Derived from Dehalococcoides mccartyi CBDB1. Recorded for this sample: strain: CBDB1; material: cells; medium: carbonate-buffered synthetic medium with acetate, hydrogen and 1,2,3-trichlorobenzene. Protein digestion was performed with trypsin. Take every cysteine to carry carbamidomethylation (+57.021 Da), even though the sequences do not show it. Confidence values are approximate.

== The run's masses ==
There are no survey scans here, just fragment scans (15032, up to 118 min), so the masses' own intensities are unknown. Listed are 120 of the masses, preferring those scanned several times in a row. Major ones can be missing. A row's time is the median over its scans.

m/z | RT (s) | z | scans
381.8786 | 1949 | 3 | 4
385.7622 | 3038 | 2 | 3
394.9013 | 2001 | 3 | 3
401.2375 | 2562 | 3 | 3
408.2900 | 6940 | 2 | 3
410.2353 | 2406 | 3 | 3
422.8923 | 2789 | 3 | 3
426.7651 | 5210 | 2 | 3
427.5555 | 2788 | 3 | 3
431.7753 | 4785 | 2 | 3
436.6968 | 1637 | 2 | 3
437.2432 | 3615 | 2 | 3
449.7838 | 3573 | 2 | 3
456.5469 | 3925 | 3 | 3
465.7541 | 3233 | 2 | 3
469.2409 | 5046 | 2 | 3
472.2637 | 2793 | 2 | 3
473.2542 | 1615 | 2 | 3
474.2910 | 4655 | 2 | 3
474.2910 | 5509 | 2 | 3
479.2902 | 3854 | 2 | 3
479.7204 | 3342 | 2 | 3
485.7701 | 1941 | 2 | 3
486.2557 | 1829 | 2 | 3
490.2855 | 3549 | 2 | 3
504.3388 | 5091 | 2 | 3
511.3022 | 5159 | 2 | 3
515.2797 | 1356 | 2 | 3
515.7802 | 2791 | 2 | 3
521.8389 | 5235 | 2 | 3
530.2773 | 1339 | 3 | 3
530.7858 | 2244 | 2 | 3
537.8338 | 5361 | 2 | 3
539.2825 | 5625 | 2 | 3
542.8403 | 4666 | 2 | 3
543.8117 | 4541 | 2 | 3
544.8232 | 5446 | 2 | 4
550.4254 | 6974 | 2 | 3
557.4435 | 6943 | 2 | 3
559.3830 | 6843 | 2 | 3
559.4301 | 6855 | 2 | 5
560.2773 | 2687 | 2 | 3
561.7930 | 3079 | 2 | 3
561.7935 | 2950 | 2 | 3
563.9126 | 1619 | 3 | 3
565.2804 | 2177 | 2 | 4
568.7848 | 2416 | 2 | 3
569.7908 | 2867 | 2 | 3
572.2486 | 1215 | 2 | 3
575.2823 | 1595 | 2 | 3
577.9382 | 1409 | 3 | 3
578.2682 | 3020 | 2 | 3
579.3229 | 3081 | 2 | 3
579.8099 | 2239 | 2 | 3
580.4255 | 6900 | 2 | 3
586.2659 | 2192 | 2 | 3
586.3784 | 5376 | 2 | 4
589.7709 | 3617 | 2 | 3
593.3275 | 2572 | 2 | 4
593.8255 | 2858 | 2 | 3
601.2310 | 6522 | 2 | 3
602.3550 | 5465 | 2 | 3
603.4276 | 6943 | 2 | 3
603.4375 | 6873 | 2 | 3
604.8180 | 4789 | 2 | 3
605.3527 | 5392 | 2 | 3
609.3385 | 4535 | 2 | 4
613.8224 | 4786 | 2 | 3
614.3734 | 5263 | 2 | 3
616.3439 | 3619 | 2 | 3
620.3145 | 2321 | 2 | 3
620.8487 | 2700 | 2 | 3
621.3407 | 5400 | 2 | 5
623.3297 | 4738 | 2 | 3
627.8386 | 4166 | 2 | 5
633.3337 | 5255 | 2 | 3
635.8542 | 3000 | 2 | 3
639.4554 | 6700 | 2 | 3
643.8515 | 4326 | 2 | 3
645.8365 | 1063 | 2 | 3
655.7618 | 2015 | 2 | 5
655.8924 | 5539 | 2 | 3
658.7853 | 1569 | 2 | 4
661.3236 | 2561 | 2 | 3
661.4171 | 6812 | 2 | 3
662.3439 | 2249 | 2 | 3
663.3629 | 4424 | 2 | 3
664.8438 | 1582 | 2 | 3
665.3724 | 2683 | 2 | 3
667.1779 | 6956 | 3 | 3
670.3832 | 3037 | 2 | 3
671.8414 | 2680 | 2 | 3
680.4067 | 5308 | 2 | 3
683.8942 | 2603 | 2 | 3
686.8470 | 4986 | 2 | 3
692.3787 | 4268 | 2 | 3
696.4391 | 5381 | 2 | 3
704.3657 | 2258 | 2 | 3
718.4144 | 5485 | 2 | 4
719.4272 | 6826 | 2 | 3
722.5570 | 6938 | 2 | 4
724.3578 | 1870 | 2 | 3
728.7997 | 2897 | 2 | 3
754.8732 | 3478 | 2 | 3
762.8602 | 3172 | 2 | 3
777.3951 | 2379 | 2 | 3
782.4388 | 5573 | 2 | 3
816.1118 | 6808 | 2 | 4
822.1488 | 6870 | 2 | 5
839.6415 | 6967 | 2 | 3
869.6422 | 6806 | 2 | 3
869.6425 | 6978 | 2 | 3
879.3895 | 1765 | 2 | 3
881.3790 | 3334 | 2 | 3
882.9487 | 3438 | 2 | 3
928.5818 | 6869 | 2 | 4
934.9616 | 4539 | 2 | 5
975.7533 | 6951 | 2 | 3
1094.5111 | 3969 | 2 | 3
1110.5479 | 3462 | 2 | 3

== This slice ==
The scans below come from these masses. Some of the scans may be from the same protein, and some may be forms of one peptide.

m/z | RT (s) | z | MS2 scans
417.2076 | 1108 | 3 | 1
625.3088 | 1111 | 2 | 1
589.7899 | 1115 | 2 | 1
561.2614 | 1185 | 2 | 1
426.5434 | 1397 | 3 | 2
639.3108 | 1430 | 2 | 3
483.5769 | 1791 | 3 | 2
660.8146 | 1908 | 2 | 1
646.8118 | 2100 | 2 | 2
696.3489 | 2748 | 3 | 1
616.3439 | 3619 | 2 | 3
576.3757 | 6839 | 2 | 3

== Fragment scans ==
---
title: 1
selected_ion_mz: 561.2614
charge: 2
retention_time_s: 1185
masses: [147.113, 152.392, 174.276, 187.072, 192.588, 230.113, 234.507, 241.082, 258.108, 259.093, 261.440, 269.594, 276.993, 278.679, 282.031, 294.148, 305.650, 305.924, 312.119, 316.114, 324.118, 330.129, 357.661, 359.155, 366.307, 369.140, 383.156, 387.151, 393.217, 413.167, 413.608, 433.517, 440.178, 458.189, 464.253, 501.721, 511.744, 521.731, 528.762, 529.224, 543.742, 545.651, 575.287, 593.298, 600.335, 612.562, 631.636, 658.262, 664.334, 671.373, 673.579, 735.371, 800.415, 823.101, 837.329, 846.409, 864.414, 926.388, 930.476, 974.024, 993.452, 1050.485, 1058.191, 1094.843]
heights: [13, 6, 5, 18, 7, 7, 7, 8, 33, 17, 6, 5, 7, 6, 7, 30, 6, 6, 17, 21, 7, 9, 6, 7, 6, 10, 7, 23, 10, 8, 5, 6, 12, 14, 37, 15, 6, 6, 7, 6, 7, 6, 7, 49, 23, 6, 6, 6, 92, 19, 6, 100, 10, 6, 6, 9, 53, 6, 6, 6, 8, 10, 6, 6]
Assigned peaks:
147.11,y(1)
187.07,internal-GE
230.11,a(3)
241.08,internal-EE-H2O
258.11,b(3)
259.09,internal-EE
294.15,y(2)
312.12,internal-EEA-H2O
316.11,internal-GEE
330.13,internal-EEA
359.16,a(4)
369.14,b(4)-H2O
387.15,b(4)
393.22,y(3)
440.18,b(5)-H2O
458.19,b(5)
464.25,y(4)
529.22,b(6)
575.29,y(5)-H2O
593.30,y(5)
600.34,y(6)-CH4SO
658.26,b(7)
664.33,y(6)
671.37,y(7)-CH4SO
735.37,y(7)
800.42,y(8)-CH4SO
846.41,y(8)-H2O
864.41,y(8)
993.45,y(9)
1050.49,y(10)
Shortlist:
1) AGEEAAEAVM[Oxidation]K | near certain
From: Uncharacterized protein (cbdbA983, A0A916KML9)

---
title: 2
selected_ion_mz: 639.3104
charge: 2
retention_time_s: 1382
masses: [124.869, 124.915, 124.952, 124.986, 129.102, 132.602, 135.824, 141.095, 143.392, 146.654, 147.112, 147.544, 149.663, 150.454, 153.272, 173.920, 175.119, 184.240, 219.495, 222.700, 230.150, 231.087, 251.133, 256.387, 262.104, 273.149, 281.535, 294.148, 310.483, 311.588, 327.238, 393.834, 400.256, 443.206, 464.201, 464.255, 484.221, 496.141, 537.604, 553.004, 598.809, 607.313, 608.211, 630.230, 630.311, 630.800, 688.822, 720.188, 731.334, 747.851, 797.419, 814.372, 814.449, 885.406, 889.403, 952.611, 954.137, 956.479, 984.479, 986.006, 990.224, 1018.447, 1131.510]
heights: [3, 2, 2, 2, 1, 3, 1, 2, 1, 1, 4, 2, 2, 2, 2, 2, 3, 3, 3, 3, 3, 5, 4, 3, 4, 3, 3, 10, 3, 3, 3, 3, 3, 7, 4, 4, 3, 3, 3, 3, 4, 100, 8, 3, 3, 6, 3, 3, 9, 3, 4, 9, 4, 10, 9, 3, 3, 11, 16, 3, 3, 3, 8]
Relative to scan 1, the neutral mass is about 156.10 Da heavier. Recurring here: scan 1's y(1), y(2) and y(4). Moved by the same mass: that scan's b(7) to 814.37 (b(8) here).
Assigned peaks:
129.10,y(1)-H2O
147.11,y(1)
230.15,y(2)-CH4SO
294.15,y(2)
400.26,y(4)-CH4SO
443.21,b(9)++
464.26,y(4)
484.22,b(10)-NH3++
607.31,p-CH4SO++
630.31,p-H2O++
630.80,p-NH3++
814.37,b(8)
885.41,b(9)
956.48,a(10)
984.48,b(10)
1131.51,b(11)
Shortlist:
1) RAGEEAAEAVM[Oxidation]K | very likely
From: Uncharacterized protein (cbdbA983, A0A916KML9)

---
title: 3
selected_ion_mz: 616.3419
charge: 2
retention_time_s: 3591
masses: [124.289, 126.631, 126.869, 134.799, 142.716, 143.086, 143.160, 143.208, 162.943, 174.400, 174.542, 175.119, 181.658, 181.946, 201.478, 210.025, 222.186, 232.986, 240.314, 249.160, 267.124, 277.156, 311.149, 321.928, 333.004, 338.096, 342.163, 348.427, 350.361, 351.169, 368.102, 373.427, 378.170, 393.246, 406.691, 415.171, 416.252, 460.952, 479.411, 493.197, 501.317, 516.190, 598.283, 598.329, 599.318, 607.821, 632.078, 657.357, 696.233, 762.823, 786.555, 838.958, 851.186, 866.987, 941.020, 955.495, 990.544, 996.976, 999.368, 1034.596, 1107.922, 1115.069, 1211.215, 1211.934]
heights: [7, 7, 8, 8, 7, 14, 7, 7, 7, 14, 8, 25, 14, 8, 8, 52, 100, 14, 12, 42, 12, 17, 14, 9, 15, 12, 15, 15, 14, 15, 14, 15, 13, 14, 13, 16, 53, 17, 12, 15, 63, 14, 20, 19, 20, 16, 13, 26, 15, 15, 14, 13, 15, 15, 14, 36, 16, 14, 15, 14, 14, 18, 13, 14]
Assigned peaks: none made
Shortlist: unassigned

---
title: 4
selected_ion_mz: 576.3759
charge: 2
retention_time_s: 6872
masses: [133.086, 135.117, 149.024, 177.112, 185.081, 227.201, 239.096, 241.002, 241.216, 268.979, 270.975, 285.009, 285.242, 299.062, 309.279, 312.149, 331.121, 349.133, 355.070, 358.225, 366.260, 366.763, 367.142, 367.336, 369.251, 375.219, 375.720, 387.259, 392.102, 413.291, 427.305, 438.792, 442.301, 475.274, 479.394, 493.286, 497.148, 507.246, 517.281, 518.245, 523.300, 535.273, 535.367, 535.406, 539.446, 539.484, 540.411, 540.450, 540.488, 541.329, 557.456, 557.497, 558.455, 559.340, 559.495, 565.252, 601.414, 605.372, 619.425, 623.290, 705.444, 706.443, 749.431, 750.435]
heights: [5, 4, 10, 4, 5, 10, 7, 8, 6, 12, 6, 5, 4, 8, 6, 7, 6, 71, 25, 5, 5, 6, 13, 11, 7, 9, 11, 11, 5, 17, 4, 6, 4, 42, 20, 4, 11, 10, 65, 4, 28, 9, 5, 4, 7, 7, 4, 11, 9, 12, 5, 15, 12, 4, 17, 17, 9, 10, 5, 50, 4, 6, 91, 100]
Assigned peaks: none made
Shortlist: unassigned

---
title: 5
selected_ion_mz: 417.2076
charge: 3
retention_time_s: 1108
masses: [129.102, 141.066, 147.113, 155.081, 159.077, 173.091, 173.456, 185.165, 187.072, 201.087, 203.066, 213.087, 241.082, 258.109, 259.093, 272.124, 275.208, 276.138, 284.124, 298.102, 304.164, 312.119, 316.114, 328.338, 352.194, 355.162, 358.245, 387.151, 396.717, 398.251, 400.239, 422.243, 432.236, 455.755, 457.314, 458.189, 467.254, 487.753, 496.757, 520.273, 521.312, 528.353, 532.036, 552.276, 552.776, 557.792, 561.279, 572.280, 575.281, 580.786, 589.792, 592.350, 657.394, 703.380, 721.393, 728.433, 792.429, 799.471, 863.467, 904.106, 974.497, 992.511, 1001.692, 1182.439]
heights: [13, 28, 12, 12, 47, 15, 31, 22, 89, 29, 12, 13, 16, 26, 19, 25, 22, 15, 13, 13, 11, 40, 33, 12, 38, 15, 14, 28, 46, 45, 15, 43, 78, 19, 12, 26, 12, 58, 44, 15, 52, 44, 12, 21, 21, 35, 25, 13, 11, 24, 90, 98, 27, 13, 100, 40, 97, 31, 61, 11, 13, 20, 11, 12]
Relative to scan 1, this peptide measures about 128.09 Da heavier. Recurring here: scan 1's b(3), b(4), b(5) and y(1). Shifted by that mass: that scan's y(2) to 422.24 (y(3) here), y(3) to 521.31 (y(4) here), y(4) to 592.35 (y(5) here), y(5) to 721.39 (y(6) here), y(6) to 792.43 (y(7) here).
Assigned peaks:
129.10,y(1)-H2O
147.11,y(1)
159.08,internal-GE-CO
173.09,internal-EA-CO
187.07,internal-GE
201.09,internal-EA
241.08,internal-EE-H2O
258.11,b(3)
259.09,internal-EE
272.12,internal-EAA
275.21,y(2)
276.14,internal-M[Oxidation]K
298.10,internal-GEE-H2O
316.11,internal-GEE
352.19,y(6)-H2O++
358.25,y(3)-CH4SO
387.15,b(4)
396.72,y(7)++
400.24,y(8)-CH4SO++
422.24,y(3)
432.24,y(8)++
457.31,y(4)-CH4SO
458.19,b(5)
487.75,y(9)-H2O++
496.76,y(9)++
521.31,y(4)
528.35,y(5)-CH4SO
552.28,y(10)-H2O++
552.78,y(10)-H2O++ 13C
557.79,y(11)-CH4SO++
561.28,y(10)++
580.79,y(11)-H2O++
589.79,y(11)++
592.35,y(5)
657.39,y(6)-CH4SO
703.38,y(6)-H2O
721.39,y(6)
728.43,y(7)-CH4SO
792.43,y(7)
799.47,y(8)-CH4SO
863.47,y(8)
974.50,y(9)-H2O
992.51,y(9)
Shortlist:
1) AGEEAAEAVM[Oxidation]KK | near certain
From: Uncharacterized protein (cbdbA983, A0A916KML9)

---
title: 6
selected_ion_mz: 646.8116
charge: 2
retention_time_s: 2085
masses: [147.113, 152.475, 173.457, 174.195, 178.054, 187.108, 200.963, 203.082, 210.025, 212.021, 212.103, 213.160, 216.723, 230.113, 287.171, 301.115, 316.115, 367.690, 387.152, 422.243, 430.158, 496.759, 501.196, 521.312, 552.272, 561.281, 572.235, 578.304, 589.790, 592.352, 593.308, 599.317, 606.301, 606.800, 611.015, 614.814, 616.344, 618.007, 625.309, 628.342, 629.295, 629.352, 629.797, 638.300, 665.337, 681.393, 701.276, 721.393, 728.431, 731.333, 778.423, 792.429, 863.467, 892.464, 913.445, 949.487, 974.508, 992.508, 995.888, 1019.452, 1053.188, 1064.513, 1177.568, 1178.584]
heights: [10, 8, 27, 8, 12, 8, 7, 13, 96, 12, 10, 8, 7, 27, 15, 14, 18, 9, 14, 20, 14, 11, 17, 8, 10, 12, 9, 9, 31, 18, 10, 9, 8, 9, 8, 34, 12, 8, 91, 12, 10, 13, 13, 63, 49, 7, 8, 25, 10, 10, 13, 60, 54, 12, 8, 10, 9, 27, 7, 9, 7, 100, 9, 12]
Relative to scan 5, this peptide measures about 43.01 Da heavier. Shared peaks include that scan's y(5), y(6), y(7), y(8), y(9), y(9)++, y(10)++ and y(11)++. Shifted by that mass: that scan's b(3) to 301.12, b(4) to 430.16, b(5) to 501.20.
Assigned peaks:
147.11,y(1)
301.12,b(3)
316.12,internal-GEE
387.15,internal-GEEA
422.24,y(3)
430.16,b(4)
496.76,y(9)++
501.20,b(5)
521.31,y(4)
552.27,y(10)-H2O++
561.28,y(10)++
572.24,b(6)
589.79,y(11)++
592.35,y(5)
614.81,p-CH4SO++
638.30,p-NH3++
701.28,b(7)
721.39,y(6)
728.43,y(7)-CH4SO
792.43,y(7)
863.47,y(8)
974.51,y(9)-H2O
992.51,y(9)
1178.58,y(11)
Shortlist:
1) [Carbamyl]-AGEEAAEAVM[Oxidation]KK | very likely
From: Uncharacterized protein (cbdbA983, A0A916KML9)

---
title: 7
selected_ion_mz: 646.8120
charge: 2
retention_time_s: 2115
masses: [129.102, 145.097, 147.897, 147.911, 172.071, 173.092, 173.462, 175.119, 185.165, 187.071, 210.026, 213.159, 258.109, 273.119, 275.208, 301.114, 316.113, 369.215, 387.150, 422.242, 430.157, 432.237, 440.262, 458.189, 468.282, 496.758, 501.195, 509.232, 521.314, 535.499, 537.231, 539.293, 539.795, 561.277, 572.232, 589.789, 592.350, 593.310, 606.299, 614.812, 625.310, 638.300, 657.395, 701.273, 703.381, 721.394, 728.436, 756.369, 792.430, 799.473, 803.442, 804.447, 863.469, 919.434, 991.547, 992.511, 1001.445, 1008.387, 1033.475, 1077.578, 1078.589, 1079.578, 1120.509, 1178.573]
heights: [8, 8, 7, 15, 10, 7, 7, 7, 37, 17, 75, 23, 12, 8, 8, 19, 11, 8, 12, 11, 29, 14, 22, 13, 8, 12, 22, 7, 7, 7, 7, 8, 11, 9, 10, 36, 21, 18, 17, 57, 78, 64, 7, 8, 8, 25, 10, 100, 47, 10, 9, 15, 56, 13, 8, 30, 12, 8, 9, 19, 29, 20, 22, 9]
Same precursor as scan 6. Recurring here: that scan's y(6), y(7), y(8), y(9), y(9)++, y(10)++, y(11) and y(11)++.
Assigned peaks:
129.10,y(1)-H2O
172.07,b(2)
273.12,a(3)
275.21,y(2)
301.11,b(3)
316.11,internal-GEE
387.15,internal-GEEA
422.24,y(3)
430.16,b(4)
432.24,y(8)++
496.76,y(9)++
501.20,b(5)
521.31,y(4)
561.28,y(10)++
572.23,b(6)
589.79,y(11)++
592.35,y(5)
614.81,p-CH4SO++
638.30,p-NH3++
657.40,y(6)-CH4SO
701.27,b(7)
703.38,y(6)-H2O
721.39,y(6)
792.43,y(7)
799.47,y(8)-CH4SO
863.47,y(8)
992.51,y(9)
1178.57,y(11)
Shortlist:
1) [Carbamyl]-AGEEAAEAVM[Oxidation]KK | very likely
From: Uncharacterized protein (cbdbA983, A0A916KML9)

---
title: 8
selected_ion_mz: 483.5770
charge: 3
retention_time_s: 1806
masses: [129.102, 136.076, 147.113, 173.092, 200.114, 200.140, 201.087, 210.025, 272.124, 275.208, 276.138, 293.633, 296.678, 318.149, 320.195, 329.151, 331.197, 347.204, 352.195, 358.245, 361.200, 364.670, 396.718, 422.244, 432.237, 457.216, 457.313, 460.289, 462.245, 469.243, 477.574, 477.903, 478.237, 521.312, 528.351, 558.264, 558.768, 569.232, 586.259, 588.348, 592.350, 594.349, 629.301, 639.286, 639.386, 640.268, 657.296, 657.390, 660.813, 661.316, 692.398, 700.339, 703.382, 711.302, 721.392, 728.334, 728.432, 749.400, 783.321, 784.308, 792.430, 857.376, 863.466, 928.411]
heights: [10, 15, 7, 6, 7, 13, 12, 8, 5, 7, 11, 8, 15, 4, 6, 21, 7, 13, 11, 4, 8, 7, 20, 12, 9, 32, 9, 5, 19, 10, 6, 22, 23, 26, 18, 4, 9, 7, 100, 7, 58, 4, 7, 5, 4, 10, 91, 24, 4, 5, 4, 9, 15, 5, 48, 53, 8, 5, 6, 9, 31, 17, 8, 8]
Relative to scan 7, this peptide measures about 156.10 Da heavier. Shared peaks include that scan's y(2), y(3), y(4), y(5), y(6), y(7), y(8) and y(8)++. Shifted by that mass: that scan's b(3) to 457.22 (b(4) here), b(4) to 586.26 (b(5) here), b(5) to 657.30 (b(6) here), b(6) to 728.33 (b(7) here), b(7) to 857.38 (b(8) here).
Assigned peaks:
129.10,y(1)-H2O
147.11,y(1)
173.09,internal-EA-CO
200.11,b(1)
201.09,internal-EA
272.12,internal-EAA
275.21,y(2)
276.14,internal-M[Oxidation]K
293.63,b(5)++
296.68,y(5)++
318.15,internal-AVM[Oxidation]
329.15,b(6)++
352.20,y(6)-H2O++
358.25,y(3)-CH4SO
361.20,y(6)++
364.67,b(7)++
396.72,y(7)++
422.24,y(3)
432.24,y(8)++
457.22,b(4)
457.31,y(4)-CH4SO
462.25,p-CH4SO+++
477.57,p-H2O+++
477.90,p-NH3+++
478.24,p-NH3+++ 13C
521.31,y(4)
528.35,y(5)-CH4SO
558.26,a(5)
569.23,b(5)-NH3
586.26,b(5)
592.35,y(5)
629.30,a(6)
639.29,b(6)-H2O
640.27,b(6)-NH3
657.30,b(6)
657.39,y(6)-CH4SO
700.34,a(7)
703.38,y(6)-H2O
711.30,b(7)-NH3
721.39,y(6)
728.33,b(7)
728.43,y(7)-CH4SO
792.43,y(7)
857.38,b(8)
863.47,y(8)
928.41,b(9)
Shortlist:
1) [Carbamyl]-RAGEEAAEAVM[Oxidation]KK | very likely
From: Uncharacterized protein (cbdbA983, A0A916KML9)

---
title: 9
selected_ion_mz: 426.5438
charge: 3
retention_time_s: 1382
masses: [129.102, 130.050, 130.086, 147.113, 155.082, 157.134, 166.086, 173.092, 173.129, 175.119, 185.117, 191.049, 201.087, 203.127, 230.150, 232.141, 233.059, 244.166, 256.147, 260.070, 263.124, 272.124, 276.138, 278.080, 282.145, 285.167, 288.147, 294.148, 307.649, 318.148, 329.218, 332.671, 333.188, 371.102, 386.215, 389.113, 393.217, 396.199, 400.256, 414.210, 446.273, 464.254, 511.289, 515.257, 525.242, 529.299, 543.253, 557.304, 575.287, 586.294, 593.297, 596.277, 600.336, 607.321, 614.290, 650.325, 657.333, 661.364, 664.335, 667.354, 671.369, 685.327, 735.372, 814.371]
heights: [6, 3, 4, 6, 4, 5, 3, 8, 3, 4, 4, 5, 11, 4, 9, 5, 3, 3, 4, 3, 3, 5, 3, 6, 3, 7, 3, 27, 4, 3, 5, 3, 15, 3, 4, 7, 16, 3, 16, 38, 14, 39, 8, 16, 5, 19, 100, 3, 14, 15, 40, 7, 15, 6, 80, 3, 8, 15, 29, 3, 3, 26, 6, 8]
Same neutral mass as scan 2, in a different charge state and at about the same time. Recurring here: that scan's b(8), y(1), y(2) and y(4).
Assigned peaks:
129.10,y(1)-H2O
130.09,y(1)-NH3
147.11,y(1)
173.09,internal-EA-CO
201.09,internal-EA
230.15,y(2)-CH4SO
263.12,b(5)-H2O++
272.12,internal-EAA
276.14,y(2)-H2O
285.17,b(3)
288.15,y(5)-H2O++
294.15,y(2)
307.65,b(6)++
318.15,internal-AVM[Oxidation]
329.22,y(3)-CH4SO
332.67,y(6)++
386.22,a(4)
393.22,y(3)
396.20,b(4)-H2O
400.26,y(4)-CH4SO
414.21,b(4)
464.25,y(4)
515.26,a(5)
525.24,b(5)-H2O
529.30,y(5)-CH4SO
543.25,b(5)
575.29,y(5)-H2O
586.29,a(6)
593.30,y(5)
596.28,b(6)-H2O
600.34,y(6)-CH4SO
614.29,b(6)
657.33,a(7)
664.34,y(6)
671.37,y(7)-CH4SO
685.33,b(7)
735.37,y(7)
814.37,b(8)
Shortlist:
1) RAGEEAAEAVM[Oxidation]K | near certain
From: Uncharacterized protein (cbdbA983, A0A916KML9)

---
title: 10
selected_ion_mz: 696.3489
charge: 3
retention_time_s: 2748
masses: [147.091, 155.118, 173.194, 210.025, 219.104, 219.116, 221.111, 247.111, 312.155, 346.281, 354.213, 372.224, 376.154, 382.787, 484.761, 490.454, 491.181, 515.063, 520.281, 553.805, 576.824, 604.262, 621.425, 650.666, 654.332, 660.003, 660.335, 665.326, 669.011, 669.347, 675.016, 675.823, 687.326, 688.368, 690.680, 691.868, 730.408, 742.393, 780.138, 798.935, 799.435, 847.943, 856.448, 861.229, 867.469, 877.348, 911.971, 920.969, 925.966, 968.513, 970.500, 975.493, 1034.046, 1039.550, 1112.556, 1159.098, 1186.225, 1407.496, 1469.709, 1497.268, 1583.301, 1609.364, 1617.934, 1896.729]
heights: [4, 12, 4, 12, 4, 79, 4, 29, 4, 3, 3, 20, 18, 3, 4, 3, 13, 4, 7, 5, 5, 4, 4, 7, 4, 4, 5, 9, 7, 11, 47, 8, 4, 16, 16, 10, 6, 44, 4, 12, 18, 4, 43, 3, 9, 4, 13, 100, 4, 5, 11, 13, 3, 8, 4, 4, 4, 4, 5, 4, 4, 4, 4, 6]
Assigned peaks:
219.12,a(2)
247.11,b(2)
312.16,b(3)-CH4SO
354.21,y(3)-H2O
372.22,y(3)
376.15,b(3)
484.76,y(8)++
491.18,b(4)
520.28,y(9)++
576.82,y(10)++
604.26,b(5)
675.02,p-CH4SO+++
690.68,p-NH3+++
691.87,y(12)++
730.41,y(6)
742.39,y(13)++
798.94,y(14)++
799.44,y(14)++ 13C
856.45,y(15)++
867.47,y(7)
911.97,y(16)-H2O++
920.97,y(16)++
968.51,y(8)
970.50,y(17)++
1039.55,y(9)
Shortlist:
1) M[Oxidation]VEDITTELATHETKPQK | near certain
From: Uncharacterized protein (cbdbA983, A0A916KML9)

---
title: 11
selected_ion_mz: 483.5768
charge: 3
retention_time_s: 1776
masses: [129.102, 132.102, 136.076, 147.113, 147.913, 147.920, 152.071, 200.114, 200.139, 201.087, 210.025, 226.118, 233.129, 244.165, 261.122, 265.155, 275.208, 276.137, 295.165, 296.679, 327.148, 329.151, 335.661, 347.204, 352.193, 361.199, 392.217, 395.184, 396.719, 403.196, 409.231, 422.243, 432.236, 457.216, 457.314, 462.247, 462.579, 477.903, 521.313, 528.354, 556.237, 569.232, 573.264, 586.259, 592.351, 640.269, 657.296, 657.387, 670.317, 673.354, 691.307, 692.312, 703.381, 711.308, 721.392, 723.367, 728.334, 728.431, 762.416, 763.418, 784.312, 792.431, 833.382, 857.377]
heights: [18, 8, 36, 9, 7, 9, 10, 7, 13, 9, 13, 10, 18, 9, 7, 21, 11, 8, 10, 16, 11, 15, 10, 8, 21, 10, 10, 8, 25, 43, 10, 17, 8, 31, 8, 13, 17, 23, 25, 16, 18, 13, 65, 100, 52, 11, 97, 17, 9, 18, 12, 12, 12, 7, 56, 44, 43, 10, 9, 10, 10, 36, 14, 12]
Same precursor as scan 8. Recurring here: scan 8's y(4), y(5), y(5)++, y(6), y(6)++, y(7), y(7)++ and y(8)++.
Assigned peaks:
129.10,y(1)-H2O
147.11,y(1)
200.11,b(1)
201.09,internal-EA
275.21,y(2)
276.14,internal-M[Oxidation]K
296.68,y(5)++
329.15,b(6)++
352.19,y(6)-H2O++
361.20,y(6)++
396.72,y(7)++
422.24,y(3)
432.24,y(8)++
457.22,b(4)
457.31,y(4)-CH4SO
462.25,p-CH4SO+++
462.58,p-CH4SO+++ 13C
477.90,p-NH3+++
521.31,y(4)
528.35,y(5)-CH4SO
569.23,b(5)-NH3
586.26,b(5)
592.35,y(5)
640.27,b(6)-NH3
657.30,b(6)
703.38,y(6)-H2O
711.31,b(7)-NH3
721.39,y(6)
728.33,b(7)
728.43,y(7)-CH4SO
792.43,y(7)
857.38,b(8)
Shortlist:
1) [Carbamyl]-RAGEEAAEAVM[Oxidation]KK | very likely
From: Uncharacterized protein (cbdbA983, A0A916KML9)

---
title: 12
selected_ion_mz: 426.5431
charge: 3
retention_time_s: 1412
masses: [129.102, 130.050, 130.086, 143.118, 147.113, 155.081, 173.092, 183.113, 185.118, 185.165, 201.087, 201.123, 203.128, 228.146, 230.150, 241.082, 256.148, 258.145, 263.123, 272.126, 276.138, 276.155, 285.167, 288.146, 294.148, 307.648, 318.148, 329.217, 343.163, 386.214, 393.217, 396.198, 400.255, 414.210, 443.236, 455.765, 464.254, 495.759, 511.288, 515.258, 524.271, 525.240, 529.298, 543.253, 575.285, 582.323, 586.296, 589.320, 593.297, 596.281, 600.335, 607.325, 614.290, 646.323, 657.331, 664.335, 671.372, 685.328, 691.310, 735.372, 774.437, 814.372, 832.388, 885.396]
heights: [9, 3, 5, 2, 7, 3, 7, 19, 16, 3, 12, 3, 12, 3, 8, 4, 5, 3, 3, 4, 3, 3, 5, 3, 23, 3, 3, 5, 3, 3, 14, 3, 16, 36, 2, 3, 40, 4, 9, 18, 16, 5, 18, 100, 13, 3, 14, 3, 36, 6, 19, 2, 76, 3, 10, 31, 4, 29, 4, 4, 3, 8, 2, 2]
Same neutral mass as scan 2, in a different charge state. Shared peaks include scan 2's b(8), y(1), y(2) and y(4).
Assigned peaks:
129.10,y(1)-H2O
130.09,y(1)-NH3
147.11,y(1)
173.09,internal-EA-CO
201.09,internal-EA
228.15,b(2)
230.15,y(2)-CH4SO
263.12,b(5)-H2O++
272.13,internal-EAA
276.14,y(2)-H2O
285.17,b(3)
288.15,y(5)-H2O++
294.15,y(2)
307.65,b(6)++
318.15,internal-AVM[Oxidation]
329.22,y(3)-CH4SO
343.16,internal-AAEA
386.21,a(4)
393.22,y(3)
396.20,b(4)-H2O
400.26,y(4)-CH4SO
414.21,b(4)
464.25,y(4)
515.26,a(5)
525.24,b(5)-H2O
529.30,y(5)-CH4SO
543.25,b(5)
575.29,y(5)-H2O
586.30,a(6)
593.30,y(5)
596.28,b(6)-H2O
600.34,y(6)-CH4SO
614.29,b(6)
646.32,y(6)-H2O
657.33,a(7)
664.34,y(6)
671.37,y(7)-CH4SO
685.33,b(7)
735.37,y(7)
814.37,b(8)
Shortlist:
1) RAGEEAAEAVM[Oxidation]K | near certain
From: Uncharacterized protein (cbdbA983, A0A916KML9)

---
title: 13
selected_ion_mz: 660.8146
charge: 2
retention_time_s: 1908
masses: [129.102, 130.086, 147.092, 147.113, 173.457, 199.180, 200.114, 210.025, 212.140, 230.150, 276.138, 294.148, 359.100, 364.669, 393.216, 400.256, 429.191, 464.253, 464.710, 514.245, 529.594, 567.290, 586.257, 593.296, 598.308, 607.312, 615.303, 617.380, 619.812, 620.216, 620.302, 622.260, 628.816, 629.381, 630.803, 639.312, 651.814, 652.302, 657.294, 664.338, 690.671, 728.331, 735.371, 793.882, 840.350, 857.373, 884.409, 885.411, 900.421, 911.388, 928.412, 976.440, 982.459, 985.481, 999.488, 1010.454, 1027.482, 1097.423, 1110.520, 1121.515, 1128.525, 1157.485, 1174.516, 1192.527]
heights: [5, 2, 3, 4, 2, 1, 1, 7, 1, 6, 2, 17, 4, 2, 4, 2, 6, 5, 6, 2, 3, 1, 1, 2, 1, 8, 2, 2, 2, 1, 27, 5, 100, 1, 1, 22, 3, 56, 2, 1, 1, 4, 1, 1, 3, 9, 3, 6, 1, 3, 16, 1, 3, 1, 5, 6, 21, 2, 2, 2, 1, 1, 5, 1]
Relative to scan 9, the neutral mass is about 43.01 Da heavier. Recurring here: that scan's y(1), y(2), y(3), y(4), y(5), y(6) and y(7). Moved by the same mass: that scan's b(5) to 586.26, b(6) to 657.29, b(7) to 728.33, b(8) to 857.37.
Assigned peaks:
129.10,y(1)-H2O
130.09,y(1)-NH3
147.11,y(1)
200.11,b(1)
230.15,y(2)-CH4SO
276.14,y(2)-H2O
294.15,y(2)
364.67,b(7)++
393.22,y(3)
400.26,y(4)-CH4SO
429.19,b(8)++
464.25,y(4)
464.71,b(9)++
514.25,b(10)++
586.26,b(5)
593.30,y(5)
628.82,p-CH4SO++
651.81,p-H2O++
652.30,p-NH3++
657.29,b(6)
664.34,y(6)
728.33,b(7)
735.37,y(7)
840.35,b(8)-NH3
857.37,b(8)
900.42,a(9)
911.39,b(9)-NH3
928.41,b(9)
999.49,a(10)
1010.45,b(10)-NH3
1027.48,b(10)
1110.52,b(11)-CH4SO
1121.52,y(11)
1157.49,b(11)-NH3
1174.52,b(11)
Shortlist:
1) [Carbamyl]-RAGEEAAEAVM[Oxidation]K | likely
From: Uncharacterized protein (cbdbA983, A0A916KML9), if the peptide is right

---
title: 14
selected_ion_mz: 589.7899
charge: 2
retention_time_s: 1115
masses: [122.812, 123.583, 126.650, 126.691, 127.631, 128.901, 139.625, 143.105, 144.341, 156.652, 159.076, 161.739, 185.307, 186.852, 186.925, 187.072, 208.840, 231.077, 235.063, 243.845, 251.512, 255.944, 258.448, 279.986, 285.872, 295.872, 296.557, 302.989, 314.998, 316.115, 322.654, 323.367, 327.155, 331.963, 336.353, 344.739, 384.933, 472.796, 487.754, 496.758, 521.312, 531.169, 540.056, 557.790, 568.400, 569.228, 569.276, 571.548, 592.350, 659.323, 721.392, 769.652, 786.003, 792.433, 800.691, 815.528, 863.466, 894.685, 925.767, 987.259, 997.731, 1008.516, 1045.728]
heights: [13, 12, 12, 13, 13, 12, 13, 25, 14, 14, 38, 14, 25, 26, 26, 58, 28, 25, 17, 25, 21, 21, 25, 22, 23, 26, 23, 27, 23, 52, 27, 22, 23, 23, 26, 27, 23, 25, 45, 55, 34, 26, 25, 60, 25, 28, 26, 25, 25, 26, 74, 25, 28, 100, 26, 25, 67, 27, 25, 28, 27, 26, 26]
Compared with scan 5, the neutral mass is about 71.04 Da lighter. Shared peaks include that scan's y(4), y(5), y(6), y(7), y(8) and y(9)++. Moved by the same mass: that scan's b(3) to 187.07 (b(2) here), b(4) to 316.12 (b(3) here).
Assigned peaks:
159.08,a(2)
187.07,b(2)
316.12,b(3)
487.75,y(9)-H2O++
496.76,y(9)++
521.31,y(4)
557.79,p-CH4SO++
592.35,y(5)
721.39,y(6)
792.43,y(7)
863.47,y(8)
Shortlist:
1) GEEAAEAVM[Oxidation]KK | near certain
From: Uncharacterized protein (cbdbA983, A0A916KML9)

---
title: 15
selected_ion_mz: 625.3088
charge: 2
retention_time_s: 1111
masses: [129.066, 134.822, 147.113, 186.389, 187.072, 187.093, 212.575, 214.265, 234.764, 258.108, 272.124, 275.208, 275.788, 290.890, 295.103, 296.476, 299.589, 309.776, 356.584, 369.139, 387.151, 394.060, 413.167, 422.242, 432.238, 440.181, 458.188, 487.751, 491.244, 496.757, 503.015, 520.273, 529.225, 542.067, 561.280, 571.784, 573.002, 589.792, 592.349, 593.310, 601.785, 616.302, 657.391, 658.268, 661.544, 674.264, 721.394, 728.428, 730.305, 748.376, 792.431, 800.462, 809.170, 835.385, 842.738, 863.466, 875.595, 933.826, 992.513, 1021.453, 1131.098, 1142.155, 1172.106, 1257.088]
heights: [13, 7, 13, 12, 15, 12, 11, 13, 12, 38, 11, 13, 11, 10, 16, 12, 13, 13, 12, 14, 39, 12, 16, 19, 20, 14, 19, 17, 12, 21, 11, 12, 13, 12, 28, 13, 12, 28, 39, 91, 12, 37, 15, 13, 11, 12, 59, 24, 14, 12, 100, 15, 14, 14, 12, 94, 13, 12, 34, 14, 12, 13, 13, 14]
The same neutral mass as scan 5, at another charge and at about the same time. Recurring here: that scan's y(6), y(7), y(8), y(8)++, y(9), y(9)++, y(10)++ and y(11)++.
Assigned peaks:
129.07,b(2)
147.11,y(1)
187.07,internal-GE
258.11,b(3)
272.12,internal-EAA
275.21,y(2)
369.14,b(4)-H2O
387.15,b(4)
422.24,y(3)
432.24,y(8)++
440.18,b(5)-H2O
458.19,b(5)
487.75,y(9)-H2O++
496.76,y(9)++
529.23,b(6)
561.28,y(10)++
589.79,y(11)++
592.35,y(5)
593.31,p-CH4SO++
616.30,p-H2O++
657.39,y(6)-CH4SO
658.27,b(7)
721.39,y(6)
728.43,y(7)-CH4SO
792.43,y(7)
863.47,y(8)
992.51,y(9)
Shortlist:
1) AGEEAAEAVM[Oxidation]KK | near certain
From: Uncharacterized protein (cbdbA983, A0A916KML9)

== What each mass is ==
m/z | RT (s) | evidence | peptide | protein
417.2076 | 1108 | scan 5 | AGEEAAEAVM[Oxidation]KK | cbdbA983
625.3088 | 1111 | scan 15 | AGEEAAEAVM[Oxidation]KK | cbdbA983
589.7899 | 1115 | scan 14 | GEEAAEAVM[Oxidation]KK | cbdbA983
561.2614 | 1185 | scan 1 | AGEEAAEAVM[Oxidation]K | cbdbA983
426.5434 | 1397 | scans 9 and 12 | RAGEEAAEAVM[Oxidation]K | cbdbA983
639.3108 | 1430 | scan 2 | RAGEEAAEAVM[Oxidation]K | cbdbA983
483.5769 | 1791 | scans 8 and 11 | [Carbamyl]-RAGEEAAEAVM[Oxidation]KK | cbdbA983
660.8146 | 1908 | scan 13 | [Carbamyl]-RAGEEAAEAVM[Oxidation]K (uncertain) | cbdbA983, if the peptide is right
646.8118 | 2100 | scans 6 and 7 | [Carbamyl]-AGEEAAEAVM[Oxidation]KK | cbdbA983
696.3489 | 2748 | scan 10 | M[Oxidation]VEDITTELATHETKPQK | cbdbA983
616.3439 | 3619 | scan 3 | not assigned | -
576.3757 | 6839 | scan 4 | not assigned | -

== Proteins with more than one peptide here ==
- Scans 1, 2, 5, 6, 7, 8, 9, 10, 11, 12, 14 and 15: 6 peptides of Uncharacterized protein (cbdbA983, A0A916KML9). These scans cover residues 46-58 and 66-83 of its 83 residues. Scan 13 may belong here too.